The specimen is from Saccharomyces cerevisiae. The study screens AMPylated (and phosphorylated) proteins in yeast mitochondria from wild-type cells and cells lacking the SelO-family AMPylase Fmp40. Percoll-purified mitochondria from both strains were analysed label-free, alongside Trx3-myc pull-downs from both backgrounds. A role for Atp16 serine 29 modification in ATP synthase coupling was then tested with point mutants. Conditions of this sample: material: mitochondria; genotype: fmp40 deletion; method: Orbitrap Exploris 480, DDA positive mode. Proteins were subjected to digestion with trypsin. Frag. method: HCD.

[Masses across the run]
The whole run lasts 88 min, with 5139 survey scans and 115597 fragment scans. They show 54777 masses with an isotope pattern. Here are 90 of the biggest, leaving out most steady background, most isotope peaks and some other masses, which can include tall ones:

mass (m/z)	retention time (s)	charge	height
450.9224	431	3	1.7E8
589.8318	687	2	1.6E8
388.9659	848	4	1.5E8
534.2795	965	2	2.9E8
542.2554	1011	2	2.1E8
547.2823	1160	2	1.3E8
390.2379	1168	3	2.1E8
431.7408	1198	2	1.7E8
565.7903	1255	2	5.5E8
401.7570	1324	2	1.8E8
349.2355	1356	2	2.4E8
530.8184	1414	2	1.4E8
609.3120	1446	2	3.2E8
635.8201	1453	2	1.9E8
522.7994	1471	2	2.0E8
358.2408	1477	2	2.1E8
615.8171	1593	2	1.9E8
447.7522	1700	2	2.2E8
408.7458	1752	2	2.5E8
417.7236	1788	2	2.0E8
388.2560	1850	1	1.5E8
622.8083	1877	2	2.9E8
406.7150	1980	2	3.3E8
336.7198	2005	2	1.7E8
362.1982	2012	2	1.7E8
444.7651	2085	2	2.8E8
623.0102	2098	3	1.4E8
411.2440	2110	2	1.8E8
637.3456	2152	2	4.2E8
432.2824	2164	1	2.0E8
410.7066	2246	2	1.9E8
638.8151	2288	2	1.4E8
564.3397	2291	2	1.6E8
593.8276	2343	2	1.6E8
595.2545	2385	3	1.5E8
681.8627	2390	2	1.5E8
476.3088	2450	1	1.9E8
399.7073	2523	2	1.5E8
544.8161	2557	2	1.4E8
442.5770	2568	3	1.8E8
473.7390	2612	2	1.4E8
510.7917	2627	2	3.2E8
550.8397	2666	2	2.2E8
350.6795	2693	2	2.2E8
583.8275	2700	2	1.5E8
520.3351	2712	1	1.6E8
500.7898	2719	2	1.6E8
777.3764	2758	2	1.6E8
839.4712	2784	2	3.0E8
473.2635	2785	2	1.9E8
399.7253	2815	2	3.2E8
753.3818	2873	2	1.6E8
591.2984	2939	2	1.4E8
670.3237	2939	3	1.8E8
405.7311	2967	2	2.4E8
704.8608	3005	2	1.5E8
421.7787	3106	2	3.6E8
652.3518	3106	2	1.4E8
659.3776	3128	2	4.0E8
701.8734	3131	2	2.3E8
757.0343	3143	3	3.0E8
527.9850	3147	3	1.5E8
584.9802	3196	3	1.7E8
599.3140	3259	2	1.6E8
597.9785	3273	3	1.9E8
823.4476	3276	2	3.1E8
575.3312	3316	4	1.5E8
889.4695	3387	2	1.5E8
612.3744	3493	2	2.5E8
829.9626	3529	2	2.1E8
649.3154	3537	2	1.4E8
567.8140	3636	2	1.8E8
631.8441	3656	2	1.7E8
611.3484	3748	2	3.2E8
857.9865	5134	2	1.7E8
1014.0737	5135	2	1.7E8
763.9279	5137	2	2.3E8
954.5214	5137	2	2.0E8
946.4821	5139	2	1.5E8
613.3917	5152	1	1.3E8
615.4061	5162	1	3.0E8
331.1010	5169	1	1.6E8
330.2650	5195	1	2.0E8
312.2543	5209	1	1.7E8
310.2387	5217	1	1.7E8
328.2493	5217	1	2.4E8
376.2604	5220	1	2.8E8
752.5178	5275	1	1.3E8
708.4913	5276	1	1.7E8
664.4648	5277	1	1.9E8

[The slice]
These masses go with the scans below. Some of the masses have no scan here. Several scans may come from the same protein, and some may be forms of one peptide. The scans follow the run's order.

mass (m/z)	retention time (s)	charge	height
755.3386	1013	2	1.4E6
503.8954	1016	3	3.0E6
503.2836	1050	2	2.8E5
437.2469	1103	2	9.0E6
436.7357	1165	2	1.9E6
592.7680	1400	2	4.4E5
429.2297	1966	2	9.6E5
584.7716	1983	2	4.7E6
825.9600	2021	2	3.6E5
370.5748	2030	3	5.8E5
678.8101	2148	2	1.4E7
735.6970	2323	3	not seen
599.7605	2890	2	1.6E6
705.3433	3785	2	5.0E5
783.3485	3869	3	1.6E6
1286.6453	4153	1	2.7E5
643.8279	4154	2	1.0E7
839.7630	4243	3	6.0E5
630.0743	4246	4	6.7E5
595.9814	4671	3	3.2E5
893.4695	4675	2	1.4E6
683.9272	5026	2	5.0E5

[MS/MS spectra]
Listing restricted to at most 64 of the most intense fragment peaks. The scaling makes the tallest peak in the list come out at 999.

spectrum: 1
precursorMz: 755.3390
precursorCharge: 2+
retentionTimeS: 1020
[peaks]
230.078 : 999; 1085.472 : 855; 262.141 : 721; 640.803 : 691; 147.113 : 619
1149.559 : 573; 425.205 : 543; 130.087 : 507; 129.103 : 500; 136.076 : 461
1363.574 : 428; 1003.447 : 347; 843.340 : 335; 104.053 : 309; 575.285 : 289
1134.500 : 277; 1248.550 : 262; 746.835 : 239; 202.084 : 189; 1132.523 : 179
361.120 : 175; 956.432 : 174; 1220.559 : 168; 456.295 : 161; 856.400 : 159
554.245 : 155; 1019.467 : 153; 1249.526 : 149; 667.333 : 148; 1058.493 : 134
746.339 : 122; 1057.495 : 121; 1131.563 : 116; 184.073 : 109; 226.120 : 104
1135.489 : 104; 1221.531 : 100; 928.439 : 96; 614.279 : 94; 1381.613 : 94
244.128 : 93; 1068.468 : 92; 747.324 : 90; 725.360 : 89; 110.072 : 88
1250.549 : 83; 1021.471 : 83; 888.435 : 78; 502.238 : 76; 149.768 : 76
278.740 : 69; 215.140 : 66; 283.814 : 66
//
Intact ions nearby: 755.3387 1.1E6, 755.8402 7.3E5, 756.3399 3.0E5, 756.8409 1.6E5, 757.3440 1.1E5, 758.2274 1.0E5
Candidates, best first:
#1 NDMPNRDIEYDK, 99%
Matched peaks: [(230.078, "b2"), (1085.472, "b9"), (262.141, "y2"), (640.803, "y10²⁺"), (147.113, "y1"), (1149.559, "y9"), (425.205, "y3"), (130.087, "y1-NH3"), (129.103, "y1-H2O"), (136.076, "imm(Y)"), (1363.574, "b11"), (843.340, "b7"), (104.053, "imm(M)"), (575.285, "y9²⁺"), (202.084, "a2"), (1132.523, "y9-NH3"), (361.120, "b3"), (956.432, "b8"), (554.245, "y4"), (667.333, "y5"), (746.339, "parent-H2O²⁺"), (928.439, "a8"), (244.128, "y2-H2O"), (725.360, "int PNRDIE")]

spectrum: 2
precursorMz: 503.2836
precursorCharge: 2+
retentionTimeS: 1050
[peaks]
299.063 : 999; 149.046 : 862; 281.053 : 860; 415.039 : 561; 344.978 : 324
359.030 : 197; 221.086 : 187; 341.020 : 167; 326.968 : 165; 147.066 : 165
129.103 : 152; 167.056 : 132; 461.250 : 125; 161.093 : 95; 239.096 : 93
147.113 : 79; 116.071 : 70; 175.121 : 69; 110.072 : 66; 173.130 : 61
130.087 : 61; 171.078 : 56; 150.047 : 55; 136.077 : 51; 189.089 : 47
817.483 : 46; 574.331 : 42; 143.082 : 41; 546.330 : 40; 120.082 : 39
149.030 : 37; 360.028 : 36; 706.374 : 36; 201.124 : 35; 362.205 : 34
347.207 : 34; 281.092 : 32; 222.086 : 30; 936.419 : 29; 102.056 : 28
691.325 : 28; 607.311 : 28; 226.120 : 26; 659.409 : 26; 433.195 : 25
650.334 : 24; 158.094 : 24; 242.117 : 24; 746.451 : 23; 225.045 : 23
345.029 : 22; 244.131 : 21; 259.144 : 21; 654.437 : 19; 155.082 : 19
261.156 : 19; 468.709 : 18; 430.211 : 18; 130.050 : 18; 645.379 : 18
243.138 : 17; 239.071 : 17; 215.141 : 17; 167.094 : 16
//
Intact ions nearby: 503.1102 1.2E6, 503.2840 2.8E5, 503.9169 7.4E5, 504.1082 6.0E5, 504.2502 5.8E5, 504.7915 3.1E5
Candidates, best first:
#1 TSASIALTNK, 90%
Matched peaks: [(129.103, "y1-H2O"), (161.093, "a2"), (147.113, "y1"), (130.087, "y1-NH3"), (171.078, "b2-H2O"), (189.089, "b2"), (817.483, "y8"), (546.330, "y5"), (362.205, "y3"), (659.409, "y6"), (242.117, "b3-H2O"), (746.451, "y7"), (244.131, "y2-NH3"), (261.156, "y2")]

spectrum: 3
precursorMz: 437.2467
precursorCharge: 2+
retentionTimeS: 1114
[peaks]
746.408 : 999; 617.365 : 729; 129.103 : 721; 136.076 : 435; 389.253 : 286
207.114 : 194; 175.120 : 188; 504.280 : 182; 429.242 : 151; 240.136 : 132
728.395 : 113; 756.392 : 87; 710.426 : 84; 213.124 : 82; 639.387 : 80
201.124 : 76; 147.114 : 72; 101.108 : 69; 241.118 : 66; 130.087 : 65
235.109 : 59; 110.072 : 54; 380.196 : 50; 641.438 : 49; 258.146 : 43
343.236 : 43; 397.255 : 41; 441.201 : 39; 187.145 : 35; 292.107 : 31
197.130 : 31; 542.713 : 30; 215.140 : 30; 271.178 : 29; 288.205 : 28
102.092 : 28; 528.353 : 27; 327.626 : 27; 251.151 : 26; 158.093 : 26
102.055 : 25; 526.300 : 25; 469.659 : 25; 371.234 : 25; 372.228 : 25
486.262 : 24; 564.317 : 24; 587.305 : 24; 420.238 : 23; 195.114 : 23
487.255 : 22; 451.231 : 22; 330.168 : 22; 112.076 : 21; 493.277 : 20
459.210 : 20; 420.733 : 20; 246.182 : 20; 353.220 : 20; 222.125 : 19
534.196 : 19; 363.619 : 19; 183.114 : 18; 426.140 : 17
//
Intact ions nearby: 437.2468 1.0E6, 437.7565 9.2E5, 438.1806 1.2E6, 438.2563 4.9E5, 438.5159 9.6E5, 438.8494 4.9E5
Candidates, best first:
#1 YALEHLK, 98%
Matched peaks: [(129.103, "y1-H2O"), (136.076, "imm(Y)"), (207.114, "a2"), (710.426, "y6"), (639.387, "y5"), (147.114, "y1"), (101.108, "imm(K)"), (130.087, "y1-NH3"), (235.109, "b2"), (110.072, "imm(H)"), (397.255, "y3"), (102.055, "imm(E)"), (526.300, "y4")]

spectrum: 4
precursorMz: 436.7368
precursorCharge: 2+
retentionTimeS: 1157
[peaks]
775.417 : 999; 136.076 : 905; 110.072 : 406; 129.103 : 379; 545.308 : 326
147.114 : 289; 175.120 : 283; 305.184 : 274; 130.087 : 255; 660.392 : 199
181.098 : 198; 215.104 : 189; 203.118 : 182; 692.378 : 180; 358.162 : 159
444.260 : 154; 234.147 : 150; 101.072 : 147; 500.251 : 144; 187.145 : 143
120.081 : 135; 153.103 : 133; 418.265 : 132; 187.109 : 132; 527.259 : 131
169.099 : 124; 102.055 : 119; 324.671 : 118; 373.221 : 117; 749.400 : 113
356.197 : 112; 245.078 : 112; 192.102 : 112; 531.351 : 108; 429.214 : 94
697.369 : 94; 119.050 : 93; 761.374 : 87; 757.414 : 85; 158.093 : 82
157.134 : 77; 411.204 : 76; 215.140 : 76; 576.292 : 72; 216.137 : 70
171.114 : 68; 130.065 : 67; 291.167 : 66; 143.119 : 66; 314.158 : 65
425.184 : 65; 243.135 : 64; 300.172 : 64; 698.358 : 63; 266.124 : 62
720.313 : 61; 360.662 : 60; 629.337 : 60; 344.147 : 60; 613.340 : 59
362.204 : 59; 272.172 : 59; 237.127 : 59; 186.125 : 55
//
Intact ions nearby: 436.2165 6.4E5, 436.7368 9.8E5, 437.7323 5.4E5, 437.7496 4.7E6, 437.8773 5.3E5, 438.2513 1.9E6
Candidates, best first:
#1 (+26.02)-PGFTAPTR, 70%
Matched peaks: [(545.308, "y5"), (175.120, "y1"), (181.098, "b2"), (692.378, "y6"), (444.260, "y4"), (500.251, "b5"), (120.081, "imm(F)"), (153.103, "a2"), (373.221, "y3"), (749.400, "y7"), (356.197, "y3-NH3"), (429.214, "b4"), (158.093, "y1-NH3"), (411.204, "b4-H2O"), (300.172, "a3"), (698.358, "b7")]

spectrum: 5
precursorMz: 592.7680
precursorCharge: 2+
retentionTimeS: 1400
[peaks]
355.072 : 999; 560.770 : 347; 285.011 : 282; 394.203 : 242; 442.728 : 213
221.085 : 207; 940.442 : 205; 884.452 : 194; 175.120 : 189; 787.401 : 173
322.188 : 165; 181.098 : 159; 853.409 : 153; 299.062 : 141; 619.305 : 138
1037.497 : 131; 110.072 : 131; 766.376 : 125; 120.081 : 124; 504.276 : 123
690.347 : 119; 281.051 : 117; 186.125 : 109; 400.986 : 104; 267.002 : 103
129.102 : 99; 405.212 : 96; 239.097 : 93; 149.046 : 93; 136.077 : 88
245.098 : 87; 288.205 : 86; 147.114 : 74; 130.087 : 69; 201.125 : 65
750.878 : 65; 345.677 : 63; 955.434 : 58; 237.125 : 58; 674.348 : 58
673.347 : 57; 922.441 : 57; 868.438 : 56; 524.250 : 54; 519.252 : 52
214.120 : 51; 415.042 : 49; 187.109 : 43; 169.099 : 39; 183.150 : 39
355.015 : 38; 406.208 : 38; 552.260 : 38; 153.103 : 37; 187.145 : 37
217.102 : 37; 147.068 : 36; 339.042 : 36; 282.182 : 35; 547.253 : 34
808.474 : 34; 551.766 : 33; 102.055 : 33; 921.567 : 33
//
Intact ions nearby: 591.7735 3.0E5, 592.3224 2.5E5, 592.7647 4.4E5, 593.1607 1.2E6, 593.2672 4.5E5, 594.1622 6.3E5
Candidates, best first:
#1 M(+15.99)PSSFDVTER, 99%
Matched peaks: [(560.770, "parent-CH4SO²⁺"), (940.442, "y8"), (175.120, "y1"), (181.098, "b2-CH4SO"), (853.409, "y7"), (619.305, "y5"), (1037.497, "y9"), (766.376, "y6"), (120.081, "imm(F)"), (504.276, "y4"), (405.212, "y3"), (245.098, "b2"), (922.441, "y8-H2O"), (519.252, "y9²⁺"), (217.102, "a2"), (102.055, "imm(E)")]

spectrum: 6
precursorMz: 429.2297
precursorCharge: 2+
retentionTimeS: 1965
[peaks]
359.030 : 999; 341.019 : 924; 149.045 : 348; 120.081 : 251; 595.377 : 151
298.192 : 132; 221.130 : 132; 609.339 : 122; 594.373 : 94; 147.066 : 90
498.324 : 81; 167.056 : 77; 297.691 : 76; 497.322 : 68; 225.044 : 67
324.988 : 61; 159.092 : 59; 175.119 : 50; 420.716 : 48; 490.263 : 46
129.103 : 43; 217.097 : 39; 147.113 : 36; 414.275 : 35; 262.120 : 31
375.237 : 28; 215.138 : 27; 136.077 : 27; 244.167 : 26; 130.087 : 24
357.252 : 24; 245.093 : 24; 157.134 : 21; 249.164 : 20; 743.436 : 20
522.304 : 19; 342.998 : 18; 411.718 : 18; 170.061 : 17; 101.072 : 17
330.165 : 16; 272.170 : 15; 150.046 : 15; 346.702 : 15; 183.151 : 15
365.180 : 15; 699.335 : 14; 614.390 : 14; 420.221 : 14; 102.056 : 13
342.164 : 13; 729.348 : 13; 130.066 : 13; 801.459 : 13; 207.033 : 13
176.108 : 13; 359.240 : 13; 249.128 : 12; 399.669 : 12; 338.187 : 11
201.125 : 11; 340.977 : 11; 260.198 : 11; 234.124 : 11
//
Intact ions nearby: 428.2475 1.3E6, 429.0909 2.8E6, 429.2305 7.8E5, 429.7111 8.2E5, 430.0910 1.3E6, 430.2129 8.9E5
Candidates, best first:
#1 TFSYAIR, 90%
Matched peaks: [(120.081, "imm(F)"), (221.130, "a2"), (609.339, "y5"), (175.119, "y1"), (420.716, "parent-NH3²⁺"), (136.077, "imm(Y)"), (522.304, "y4"), (420.221, "parent-H2O²⁺"), (359.240, "y3"), (249.128, "b2")]

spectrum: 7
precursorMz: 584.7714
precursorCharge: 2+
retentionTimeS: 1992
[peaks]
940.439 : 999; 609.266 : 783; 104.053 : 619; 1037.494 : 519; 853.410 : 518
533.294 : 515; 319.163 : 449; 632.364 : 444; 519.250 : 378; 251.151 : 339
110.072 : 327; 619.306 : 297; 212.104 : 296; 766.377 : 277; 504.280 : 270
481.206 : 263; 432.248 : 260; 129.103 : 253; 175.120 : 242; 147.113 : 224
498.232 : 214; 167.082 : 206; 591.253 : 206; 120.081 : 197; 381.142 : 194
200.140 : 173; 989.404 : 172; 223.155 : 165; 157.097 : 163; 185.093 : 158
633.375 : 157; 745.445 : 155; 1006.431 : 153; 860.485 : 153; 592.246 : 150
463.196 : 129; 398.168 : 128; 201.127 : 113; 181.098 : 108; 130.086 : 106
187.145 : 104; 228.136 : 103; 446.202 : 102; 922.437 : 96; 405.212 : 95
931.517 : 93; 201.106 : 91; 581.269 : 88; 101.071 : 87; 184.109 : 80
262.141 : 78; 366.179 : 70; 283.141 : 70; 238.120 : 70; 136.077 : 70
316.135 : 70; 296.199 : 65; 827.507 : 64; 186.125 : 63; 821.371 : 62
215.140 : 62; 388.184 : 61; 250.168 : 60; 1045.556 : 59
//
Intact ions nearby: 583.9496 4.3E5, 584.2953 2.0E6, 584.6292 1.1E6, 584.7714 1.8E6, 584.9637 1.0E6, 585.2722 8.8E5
Against scan 5, this peptide measures about 15.99 Da lighter. Recurring here: scan 5's y3, y4, y5, y6, y7, y8, y9 and y9²⁺.
Candidates, best first:
#1 MPSSFDVTER, 99%
Matched peaks: [(940.439, "y8"), (104.053, "imm(M)"), (1037.494, "y9"), (853.410, "y7"), (519.250, "y9²⁺"), (619.306, "y5"), (766.377, "y6"), (504.280, "y4"), (175.120, "y1"), (120.081, "imm(F)"), (922.437, "y8-H2O"), (405.212, "y3"), (201.106, "a2"), (316.135, "b3"), (388.184, "y3-NH3")]

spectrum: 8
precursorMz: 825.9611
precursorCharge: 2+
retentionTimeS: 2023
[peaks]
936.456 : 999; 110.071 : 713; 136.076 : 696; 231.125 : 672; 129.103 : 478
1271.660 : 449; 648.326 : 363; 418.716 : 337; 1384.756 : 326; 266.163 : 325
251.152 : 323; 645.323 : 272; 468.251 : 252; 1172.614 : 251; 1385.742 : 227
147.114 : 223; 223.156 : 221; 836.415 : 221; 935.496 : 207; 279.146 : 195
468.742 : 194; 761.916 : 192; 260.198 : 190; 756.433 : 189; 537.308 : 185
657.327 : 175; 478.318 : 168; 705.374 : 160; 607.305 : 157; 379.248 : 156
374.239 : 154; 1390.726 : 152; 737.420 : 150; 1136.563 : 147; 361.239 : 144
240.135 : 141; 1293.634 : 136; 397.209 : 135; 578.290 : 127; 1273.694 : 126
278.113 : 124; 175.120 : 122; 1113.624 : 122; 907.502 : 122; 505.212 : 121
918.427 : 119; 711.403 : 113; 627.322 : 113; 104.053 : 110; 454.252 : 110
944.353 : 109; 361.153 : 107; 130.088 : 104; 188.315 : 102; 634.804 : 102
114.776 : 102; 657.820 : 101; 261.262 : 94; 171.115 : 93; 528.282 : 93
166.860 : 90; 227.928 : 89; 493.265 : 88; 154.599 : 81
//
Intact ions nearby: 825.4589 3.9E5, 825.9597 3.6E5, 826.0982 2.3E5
Candidates, best first:
#1 KHIVNYASSLYNLK picked at isotope +1, 99%
Matched peaks: [(110.071, "imm(H)"), (136.076, "imm(Y)"), (129.103, "y1-H2O"), (1271.660, "y11"), (1384.756, "y12"), (266.163, "b2"), (1172.614, "y10"), (147.114, "y1"), (260.198, "y2"), (537.308, "y4"), (478.318, "b4"), (379.248, "b3"), (374.239, "y3"), (1390.726, "b12"), (737.420, "y6"), (361.239, "b3-H2O"), (578.290, "y10-NH3²⁺"), (1113.624, "b10"), (130.088, "y1-NH3")]

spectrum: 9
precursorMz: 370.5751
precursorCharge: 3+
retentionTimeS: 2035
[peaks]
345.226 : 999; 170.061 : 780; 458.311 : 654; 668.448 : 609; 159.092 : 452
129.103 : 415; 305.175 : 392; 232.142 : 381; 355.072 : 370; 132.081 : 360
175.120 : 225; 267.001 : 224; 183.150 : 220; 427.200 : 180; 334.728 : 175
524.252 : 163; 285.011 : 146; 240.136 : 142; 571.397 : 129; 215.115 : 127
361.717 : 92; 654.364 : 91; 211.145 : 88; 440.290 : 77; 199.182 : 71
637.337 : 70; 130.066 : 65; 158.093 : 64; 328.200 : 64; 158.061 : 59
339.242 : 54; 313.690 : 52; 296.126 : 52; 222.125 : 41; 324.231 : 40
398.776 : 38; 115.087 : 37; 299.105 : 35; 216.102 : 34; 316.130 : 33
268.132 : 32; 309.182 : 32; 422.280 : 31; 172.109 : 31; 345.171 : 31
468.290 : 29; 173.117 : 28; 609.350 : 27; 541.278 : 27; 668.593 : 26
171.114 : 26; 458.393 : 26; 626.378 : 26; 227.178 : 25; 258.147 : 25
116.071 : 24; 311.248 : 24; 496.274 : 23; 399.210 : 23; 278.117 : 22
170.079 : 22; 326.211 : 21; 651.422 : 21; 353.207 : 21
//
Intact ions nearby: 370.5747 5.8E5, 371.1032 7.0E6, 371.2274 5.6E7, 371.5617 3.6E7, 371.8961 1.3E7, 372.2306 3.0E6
Candidates, best first:
#1 PVSIAAIILGR, 99%
Matched peaks: [(345.226, "y3"), (458.311, "y4"), (232.142, "y2"), (175.120, "y1"), (571.397, "y5"), (215.115, "y2-NH3"), (158.093, "y1-NH3"), (328.200, "y3-NH3"), (173.117, "y3²⁺")]

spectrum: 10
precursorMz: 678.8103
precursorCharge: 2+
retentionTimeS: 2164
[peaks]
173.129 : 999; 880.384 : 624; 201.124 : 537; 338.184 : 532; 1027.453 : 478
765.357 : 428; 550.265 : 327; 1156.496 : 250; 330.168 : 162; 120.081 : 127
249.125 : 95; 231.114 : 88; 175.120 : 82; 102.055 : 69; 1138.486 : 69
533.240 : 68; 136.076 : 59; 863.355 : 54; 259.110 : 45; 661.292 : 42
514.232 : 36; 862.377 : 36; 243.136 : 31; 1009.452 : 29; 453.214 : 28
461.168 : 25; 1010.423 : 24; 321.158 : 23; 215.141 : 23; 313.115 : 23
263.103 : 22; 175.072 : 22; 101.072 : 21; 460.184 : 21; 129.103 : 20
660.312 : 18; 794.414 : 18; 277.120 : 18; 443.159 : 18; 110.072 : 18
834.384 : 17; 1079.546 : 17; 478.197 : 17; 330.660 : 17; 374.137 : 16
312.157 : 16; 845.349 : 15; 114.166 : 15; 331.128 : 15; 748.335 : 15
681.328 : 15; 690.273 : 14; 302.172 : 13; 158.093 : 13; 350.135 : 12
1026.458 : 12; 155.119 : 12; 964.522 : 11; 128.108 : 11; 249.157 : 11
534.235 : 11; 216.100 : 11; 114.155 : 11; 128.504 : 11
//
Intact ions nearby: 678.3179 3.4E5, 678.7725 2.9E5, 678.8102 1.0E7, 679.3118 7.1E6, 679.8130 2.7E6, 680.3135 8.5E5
Candidates, best first:
#1 ISEDEKEM(+15.99)MTK, 35%
#2 ISEDEKEMM(+15.99)TK, 25%
The peaks do not settle the modification site.
Matched peaks (top candidate): [(173.129, "a2"), (201.124, "b2"), (1027.453, "y8"), (1156.496, "y9"), (330.168, "b3"), (102.055, "imm(E)"), (1138.486, "y9-H2O"), (514.232, "y8²⁺"), (1009.452, "y8-H2O"), (1010.423, "y8-NH3"), (129.103, "y1-H2O"), (312.157, "b3-H2O"), (302.172, "a3")]

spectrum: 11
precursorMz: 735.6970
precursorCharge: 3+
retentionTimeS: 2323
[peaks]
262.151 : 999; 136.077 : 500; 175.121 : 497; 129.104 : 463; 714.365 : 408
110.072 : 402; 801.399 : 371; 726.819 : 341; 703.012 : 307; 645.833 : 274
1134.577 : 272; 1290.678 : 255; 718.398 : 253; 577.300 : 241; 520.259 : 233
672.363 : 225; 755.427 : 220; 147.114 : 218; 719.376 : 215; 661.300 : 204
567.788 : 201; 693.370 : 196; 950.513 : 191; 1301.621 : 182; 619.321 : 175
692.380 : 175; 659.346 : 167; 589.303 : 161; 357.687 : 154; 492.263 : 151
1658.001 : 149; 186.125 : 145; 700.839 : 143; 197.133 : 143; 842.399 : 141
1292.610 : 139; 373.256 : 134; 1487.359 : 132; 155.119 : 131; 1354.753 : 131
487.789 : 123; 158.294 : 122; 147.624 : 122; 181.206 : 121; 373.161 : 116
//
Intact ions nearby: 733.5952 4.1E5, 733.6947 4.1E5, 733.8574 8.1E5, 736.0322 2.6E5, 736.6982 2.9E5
Candidates, best first:
#1 VPEGHVWVTGDNLSHSLDSR, 90%
Matched peaks: [(262.151, "y2"), (175.121, "y1"), (714.365, "y6"), (110.072, "imm(H)"), (801.399, "y7"), (577.300, "y5"), (520.259, "b5"), (1301.621, "y12"), (619.321, "b6"), (589.303, "b11²⁺"), (357.687, "y6²⁺"), (492.263, "a5"), (700.839, "y13²⁺"), (197.133, "b2")]

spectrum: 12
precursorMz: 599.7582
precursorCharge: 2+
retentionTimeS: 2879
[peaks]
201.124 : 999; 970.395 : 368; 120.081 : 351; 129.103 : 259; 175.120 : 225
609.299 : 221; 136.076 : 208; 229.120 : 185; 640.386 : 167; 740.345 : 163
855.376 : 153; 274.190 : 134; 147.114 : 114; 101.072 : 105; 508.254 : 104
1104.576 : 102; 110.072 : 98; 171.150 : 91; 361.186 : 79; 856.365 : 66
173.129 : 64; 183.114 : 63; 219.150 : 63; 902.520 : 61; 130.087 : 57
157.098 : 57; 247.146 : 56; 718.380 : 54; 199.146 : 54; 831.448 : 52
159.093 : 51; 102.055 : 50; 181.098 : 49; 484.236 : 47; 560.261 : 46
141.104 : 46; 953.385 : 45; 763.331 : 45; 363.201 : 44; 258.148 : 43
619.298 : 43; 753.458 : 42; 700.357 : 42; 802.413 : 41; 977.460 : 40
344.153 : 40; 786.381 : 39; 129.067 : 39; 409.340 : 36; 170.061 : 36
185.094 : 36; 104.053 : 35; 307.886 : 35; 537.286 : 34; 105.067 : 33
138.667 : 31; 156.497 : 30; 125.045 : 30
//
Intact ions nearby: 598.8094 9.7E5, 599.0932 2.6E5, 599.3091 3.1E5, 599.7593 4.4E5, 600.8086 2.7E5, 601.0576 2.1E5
Candidates, best first:
#1 DLDDMTFGER, 99%
Matched peaks: [(201.124, "a2"), (970.395, "y8"), (120.081, "imm(F)"), (175.120, "y1"), (609.299, "y5"), (229.120, "b2"), (740.345, "y6"), (855.376, "y7"), (508.254, "y4"), (361.186, "y3"), (102.055, "imm(E)"), (953.385, "y8-NH3"), (344.153, "y3-NH3"), (104.053, "imm(M)")]

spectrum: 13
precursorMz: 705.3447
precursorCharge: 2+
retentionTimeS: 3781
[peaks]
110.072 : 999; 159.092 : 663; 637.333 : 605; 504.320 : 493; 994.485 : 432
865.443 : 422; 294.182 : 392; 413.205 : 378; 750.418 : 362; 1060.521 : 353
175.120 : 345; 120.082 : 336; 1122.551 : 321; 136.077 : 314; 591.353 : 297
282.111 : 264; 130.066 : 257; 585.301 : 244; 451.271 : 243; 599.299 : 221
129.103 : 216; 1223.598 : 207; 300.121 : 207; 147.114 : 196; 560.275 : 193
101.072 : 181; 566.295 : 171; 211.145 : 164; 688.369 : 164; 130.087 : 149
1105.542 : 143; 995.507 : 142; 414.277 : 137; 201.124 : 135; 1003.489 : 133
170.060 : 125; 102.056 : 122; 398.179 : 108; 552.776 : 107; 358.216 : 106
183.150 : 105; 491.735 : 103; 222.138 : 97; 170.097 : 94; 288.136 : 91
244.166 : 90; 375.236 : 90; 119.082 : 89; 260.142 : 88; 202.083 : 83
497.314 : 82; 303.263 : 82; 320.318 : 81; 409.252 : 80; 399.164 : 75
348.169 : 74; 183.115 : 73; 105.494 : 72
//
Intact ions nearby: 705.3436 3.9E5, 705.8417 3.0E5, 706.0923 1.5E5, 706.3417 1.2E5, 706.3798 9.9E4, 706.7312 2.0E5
Candidates, best first:
#1 WTQEDLADYLR, 99%
Matched peaks: [(159.092, "imm(W)"), (637.333, "y5"), (994.485, "y8"), (865.443, "y7"), (750.418, "y6"), (175.120, "y1"), (1122.551, "y9"), (136.077, "imm(Y)"), (451.271, "y3"), (1223.598, "y10"), (101.072, "imm(Q)"), (566.295, "y4"), (102.056, "imm(E)"), (398.179, "b3-H2O"), (552.776, "y9-H2O²⁺"), (288.136, "b2"), (260.142, "a2"), (399.164, "b3-NH3")]

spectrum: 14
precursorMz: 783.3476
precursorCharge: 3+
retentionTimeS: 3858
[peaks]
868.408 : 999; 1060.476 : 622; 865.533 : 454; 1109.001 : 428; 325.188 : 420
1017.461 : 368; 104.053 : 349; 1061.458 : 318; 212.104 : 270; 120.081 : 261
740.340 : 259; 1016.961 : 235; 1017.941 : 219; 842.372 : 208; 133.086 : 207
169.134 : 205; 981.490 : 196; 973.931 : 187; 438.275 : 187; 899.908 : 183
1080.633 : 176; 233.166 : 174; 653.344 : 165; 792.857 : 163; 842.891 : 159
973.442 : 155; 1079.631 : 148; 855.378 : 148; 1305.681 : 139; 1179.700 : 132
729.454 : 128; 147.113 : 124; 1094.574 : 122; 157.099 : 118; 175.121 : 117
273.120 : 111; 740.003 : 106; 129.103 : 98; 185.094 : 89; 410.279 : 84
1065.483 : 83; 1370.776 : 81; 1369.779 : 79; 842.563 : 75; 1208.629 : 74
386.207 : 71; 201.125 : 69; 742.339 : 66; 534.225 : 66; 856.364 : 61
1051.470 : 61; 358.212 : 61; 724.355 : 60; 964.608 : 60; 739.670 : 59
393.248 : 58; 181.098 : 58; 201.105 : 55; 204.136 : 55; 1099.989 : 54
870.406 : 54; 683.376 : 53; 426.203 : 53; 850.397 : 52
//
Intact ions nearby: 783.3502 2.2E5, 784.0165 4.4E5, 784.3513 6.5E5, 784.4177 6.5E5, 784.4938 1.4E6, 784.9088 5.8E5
Compared with scan 12, this peptide measures about 1149.52 Da heavier. Recurring here: scan 12's y1, y6 and y7.
Candidates, best first:
#1 MPSSFDVTERDLDDMTFGER, 99%
Matched peaks: [(1060.476, "y18²⁺"), (1109.001, "y19²⁺"), (1017.461, "y17²⁺ isotope"), (104.053, "imm(M)"), (120.081, "imm(F)"), (740.340, "y6"), (1016.961, "y17²⁺"), (899.908, "y15²⁺"), (792.857, "y13²⁺"), (973.442, "y16²⁺"), (855.378, "y7"), (175.121, "y1"), (740.003, "y19³⁺ isotope"), (1065.483, "y9-H2O"), (742.339, "y12²⁺"), (534.225, "int PSSFD"), (1051.470, "y18-H2O²⁺"), (739.670, "y19³⁺"), (181.098, "y3²⁺"), (201.105, "a2"), (1099.989, "y19-H2O²⁺")]

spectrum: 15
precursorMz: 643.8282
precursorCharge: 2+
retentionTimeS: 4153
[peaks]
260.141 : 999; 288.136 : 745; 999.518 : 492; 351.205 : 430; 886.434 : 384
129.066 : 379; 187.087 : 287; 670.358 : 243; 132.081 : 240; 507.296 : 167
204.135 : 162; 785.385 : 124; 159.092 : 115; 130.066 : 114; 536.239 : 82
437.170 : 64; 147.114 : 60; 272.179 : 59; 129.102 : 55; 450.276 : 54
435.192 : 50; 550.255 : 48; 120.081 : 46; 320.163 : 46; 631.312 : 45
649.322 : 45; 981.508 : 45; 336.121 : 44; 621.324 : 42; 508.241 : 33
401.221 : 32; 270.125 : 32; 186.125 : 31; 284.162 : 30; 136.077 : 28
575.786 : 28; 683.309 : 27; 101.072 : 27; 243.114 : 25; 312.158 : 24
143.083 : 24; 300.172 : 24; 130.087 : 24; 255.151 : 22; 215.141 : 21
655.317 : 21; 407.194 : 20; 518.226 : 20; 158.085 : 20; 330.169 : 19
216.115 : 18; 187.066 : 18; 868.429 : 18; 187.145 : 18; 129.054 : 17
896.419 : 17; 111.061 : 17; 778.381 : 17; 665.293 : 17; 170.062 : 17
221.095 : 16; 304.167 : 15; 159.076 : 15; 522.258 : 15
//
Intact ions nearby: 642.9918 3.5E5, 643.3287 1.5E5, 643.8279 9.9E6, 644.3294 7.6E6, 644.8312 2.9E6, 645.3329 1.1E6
Candidates, best first:
#1 TWLTDYGVFGK, 99%
Matched peaks: [(260.141, "a2"), (288.136, "b2"), (999.518, "y9"), (351.205, "y3"), (886.434, "y8"), (670.358, "y6"), (507.296, "y5"), (204.135, "y2"), (785.385, "y7"), (159.092, "imm(W)"), (437.170, "int TDYG"), (147.114, "y1"), (272.179, "int WL-CO"), (129.102, "y1-H2O"), (450.276, "y4"), (435.192, "int DYGV"), (120.081, "imm(F)"), (320.163, "int YGV"), (981.508, "y9-H2O"), (336.121, "int DYG"), (401.221, "b3"), (270.125, "b2-H2O"), (186.125, "y2-H2O"), (136.077, "imm(Y)"), (312.158, "int LTD-H2O"), (300.172, "int WL"), (130.087, "y1-NH3"), (215.141, "int LT"), (330.169, "int LTD"), (868.429, "y8-H2O"), (187.145, "int LT-CO"), (221.095, "int YG"), (304.167, "int GVF")]

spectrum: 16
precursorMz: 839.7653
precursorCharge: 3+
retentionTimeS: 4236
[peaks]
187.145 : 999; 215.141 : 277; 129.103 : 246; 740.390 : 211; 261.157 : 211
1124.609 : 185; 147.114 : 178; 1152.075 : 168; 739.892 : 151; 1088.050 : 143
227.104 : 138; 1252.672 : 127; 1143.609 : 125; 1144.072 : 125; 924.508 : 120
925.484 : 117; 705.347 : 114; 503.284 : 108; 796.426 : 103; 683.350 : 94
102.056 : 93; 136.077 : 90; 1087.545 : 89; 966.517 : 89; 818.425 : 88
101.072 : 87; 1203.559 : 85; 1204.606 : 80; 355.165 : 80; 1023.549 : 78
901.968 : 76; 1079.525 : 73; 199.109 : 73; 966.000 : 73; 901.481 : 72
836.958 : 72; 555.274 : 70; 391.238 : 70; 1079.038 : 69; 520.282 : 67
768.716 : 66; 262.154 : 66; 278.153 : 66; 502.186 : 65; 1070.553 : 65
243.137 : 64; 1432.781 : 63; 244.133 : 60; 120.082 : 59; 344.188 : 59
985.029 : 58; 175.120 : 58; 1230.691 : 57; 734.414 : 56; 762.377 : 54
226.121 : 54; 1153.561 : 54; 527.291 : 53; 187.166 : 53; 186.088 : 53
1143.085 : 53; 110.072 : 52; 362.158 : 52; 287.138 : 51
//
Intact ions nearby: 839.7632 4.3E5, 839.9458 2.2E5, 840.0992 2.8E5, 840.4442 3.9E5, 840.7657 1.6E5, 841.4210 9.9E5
Candidates, best first:
#1 TLENEEEIKNLEKELSDLENK, 99%
Matched peaks: [(187.145, "a2"), (215.141, "b2"), (129.103, "y1-H2O"), (261.157, "y2"), (147.114, "y1"), (1152.075, "y19²⁺"), (1088.050, "y18²⁺ isotope"), (705.347, "y6"), (503.284, "y4"), (102.056, "imm(E)"), (1087.545, "y18²⁺"), (818.425, "y7"), (1204.606, "y10"), (966.000, "y16²⁺"), (901.481, "y15²⁺"), (836.958, "y14²⁺"), (1079.038, "y18-NH3²⁺"), (243.137, "y4-H2O²⁺"), (244.133, "y2-NH3"), (344.188, "b3")]

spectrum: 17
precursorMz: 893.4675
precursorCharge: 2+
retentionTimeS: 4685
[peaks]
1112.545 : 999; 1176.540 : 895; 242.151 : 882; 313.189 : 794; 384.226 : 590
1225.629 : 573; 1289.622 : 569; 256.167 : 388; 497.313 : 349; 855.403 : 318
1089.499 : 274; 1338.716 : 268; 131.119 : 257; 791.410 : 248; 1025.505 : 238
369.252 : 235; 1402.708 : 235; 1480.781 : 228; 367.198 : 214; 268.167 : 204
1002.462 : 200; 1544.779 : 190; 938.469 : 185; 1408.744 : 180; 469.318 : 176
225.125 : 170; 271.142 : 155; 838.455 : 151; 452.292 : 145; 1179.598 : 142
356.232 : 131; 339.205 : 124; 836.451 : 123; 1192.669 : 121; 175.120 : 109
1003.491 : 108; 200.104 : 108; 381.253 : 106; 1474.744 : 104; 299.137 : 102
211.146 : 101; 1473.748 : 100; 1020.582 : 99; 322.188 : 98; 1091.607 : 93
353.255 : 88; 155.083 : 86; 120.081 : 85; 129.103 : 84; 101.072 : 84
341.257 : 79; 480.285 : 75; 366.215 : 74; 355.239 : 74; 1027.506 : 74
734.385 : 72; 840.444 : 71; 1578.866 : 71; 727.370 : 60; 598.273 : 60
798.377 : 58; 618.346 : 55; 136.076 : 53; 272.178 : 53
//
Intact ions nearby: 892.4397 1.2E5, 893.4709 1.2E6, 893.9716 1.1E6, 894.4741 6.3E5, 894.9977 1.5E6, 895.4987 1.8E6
Candidates, best first:
#1 LQAALISSFGSLM(+15.99)EFR, 99%
Matched peaks: [(1112.545, "y10-CH4SO"), (1176.540, "y10"), (242.151, "b2"), (313.189, "b3"), (384.226, "b4"), (1225.629, "y11-CH4SO"), (1289.622, "y11"), (256.167, "int AAL"), (497.313, "b5"), (855.403, "y7"), (1089.499, "y9"), (1338.716, "y12-CH4SO"), (791.410, "y7-CH4SO"), (1025.505, "y9-CH4SO"), (369.252, "int AALI"), (1402.708, "y12"), (1480.781, "y14-CH4SO"), (367.198, "b4-NH3"), (1002.462, "y8"), (1544.779, "y14"), (469.318, "a5"), (225.125, "b2-NH3"), (271.142, "int QAA"), (356.232, "a4"), (175.120, "y1"), (200.104, "int QA"), (1474.744, "y13 isotope"), (1473.748, "y13"), (322.188, "y2"), (120.081, "imm(F)"), (101.072, "imm(Q)"), (480.285, "b5-NH3"), (366.215, "b4-H2O"), (734.385, "y6-CH4SO"), (598.273, "y4"), (798.377, "y6")]

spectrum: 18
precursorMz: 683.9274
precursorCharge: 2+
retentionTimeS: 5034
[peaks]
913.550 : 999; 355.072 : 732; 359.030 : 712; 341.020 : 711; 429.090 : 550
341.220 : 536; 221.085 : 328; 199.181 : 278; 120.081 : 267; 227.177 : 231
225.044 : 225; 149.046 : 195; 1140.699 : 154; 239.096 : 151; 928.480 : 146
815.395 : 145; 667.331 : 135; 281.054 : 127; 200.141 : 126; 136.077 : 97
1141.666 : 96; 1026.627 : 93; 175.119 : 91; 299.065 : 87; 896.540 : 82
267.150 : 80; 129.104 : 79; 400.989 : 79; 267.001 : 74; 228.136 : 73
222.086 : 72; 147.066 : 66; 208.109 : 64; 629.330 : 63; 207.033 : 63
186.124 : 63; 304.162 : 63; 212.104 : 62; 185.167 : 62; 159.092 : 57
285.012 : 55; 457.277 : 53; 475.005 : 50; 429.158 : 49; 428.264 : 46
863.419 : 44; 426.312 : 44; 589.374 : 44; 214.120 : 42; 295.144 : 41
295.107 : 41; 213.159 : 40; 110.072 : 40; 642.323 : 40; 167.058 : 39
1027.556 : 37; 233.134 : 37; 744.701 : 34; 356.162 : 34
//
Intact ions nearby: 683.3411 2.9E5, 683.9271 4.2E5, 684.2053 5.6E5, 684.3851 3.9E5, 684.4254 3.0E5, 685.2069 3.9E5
Candidates, best first:
#1 LLNIPNILTLSR, 90%
Matched peaks: [(913.550, "y8"), (341.220, "b3"), (199.181, "a2"), (227.177, "b2"), (1026.627, "y9"), (175.119, "y1"), (457.277, "y8²⁺"), (589.374, "y5")]

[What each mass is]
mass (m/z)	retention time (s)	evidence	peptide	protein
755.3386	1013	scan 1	NDMPNRDIEYDK	MRP1
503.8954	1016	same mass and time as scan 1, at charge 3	NDMPNRDIEYDK	MRP1
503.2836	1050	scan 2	TSASIALTNK	MRS2
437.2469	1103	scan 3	YALEHLK	MRP1
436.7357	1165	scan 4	(+26.02)-PGFTAPTR (uncertain)	ISD11, if the peptide is right
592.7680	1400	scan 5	M(+15.99)PSSFDVTER	RCF1
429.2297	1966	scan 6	TFSYAIR	IMP1
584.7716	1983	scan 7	MPSSFDVTER	RCF1
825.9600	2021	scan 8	KHIVNYASSLYNLK picked at isotope +1	MRP1
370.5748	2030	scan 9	PVSIAAIILGR	CRD1
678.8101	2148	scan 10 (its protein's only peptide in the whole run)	ISEDEKEM(+15.99)MTK (only a guess)	NEW1, if the peptide is right (rests on one peptide)
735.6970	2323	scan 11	VPEGHVWVTGDNLSHSLDSR	IMP1
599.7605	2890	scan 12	DLDDMTFGER	RCF1
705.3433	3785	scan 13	WTQEDLADYLR	MSC1
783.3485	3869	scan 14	MPSSFDVTERDLDDMTFGER	RCF1
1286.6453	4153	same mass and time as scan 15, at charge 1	TWLTDYGVFGK	MRP1
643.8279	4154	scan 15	TWLTDYGVFGK	MRP1
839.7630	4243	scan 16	TLENEEEIKNLEKELSDLENK	RCF1
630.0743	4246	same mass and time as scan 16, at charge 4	TLENEEEIKNLEKELSDLENK	RCF1
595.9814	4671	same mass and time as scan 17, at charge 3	LQAALISSFGSLM(+15.99)EFR	MRP1
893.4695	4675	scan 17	LQAALISSFGSLM(+15.99)EFR	MRP1
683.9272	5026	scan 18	LLNIPNILTLSR	CRD1

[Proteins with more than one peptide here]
- Scans 1, 3, 8, 15 and 17: 5 peptides of Small ribosomal subunit protein mS43 (MRP1, P10662). These scans cover residues 17-23, 78-91, 138-153, 184-195 and 279-289 of its 321 residues.
- Scans 5, 7, 12, 14 and 16: 4 peptides of Respiratory supercomplex factor 1, mitochondrial (RCF1, Q03713). These scans cover residues 4-23 and 135-155 of its 159 residues.
- Scans 6 and 11: 2 peptides of Mitochondrial inner membrane protease subunit 1 (IMP1, P28627). These scans cover residues 12-18 and 121-140 of its 190 residues.
- Scans 9 and 18: 2 peptides of Cardiolipin synthase (CMP-forming) (CRD1, Q07560). These scans cover residues 67-78 and 154-164 of its 283 residues.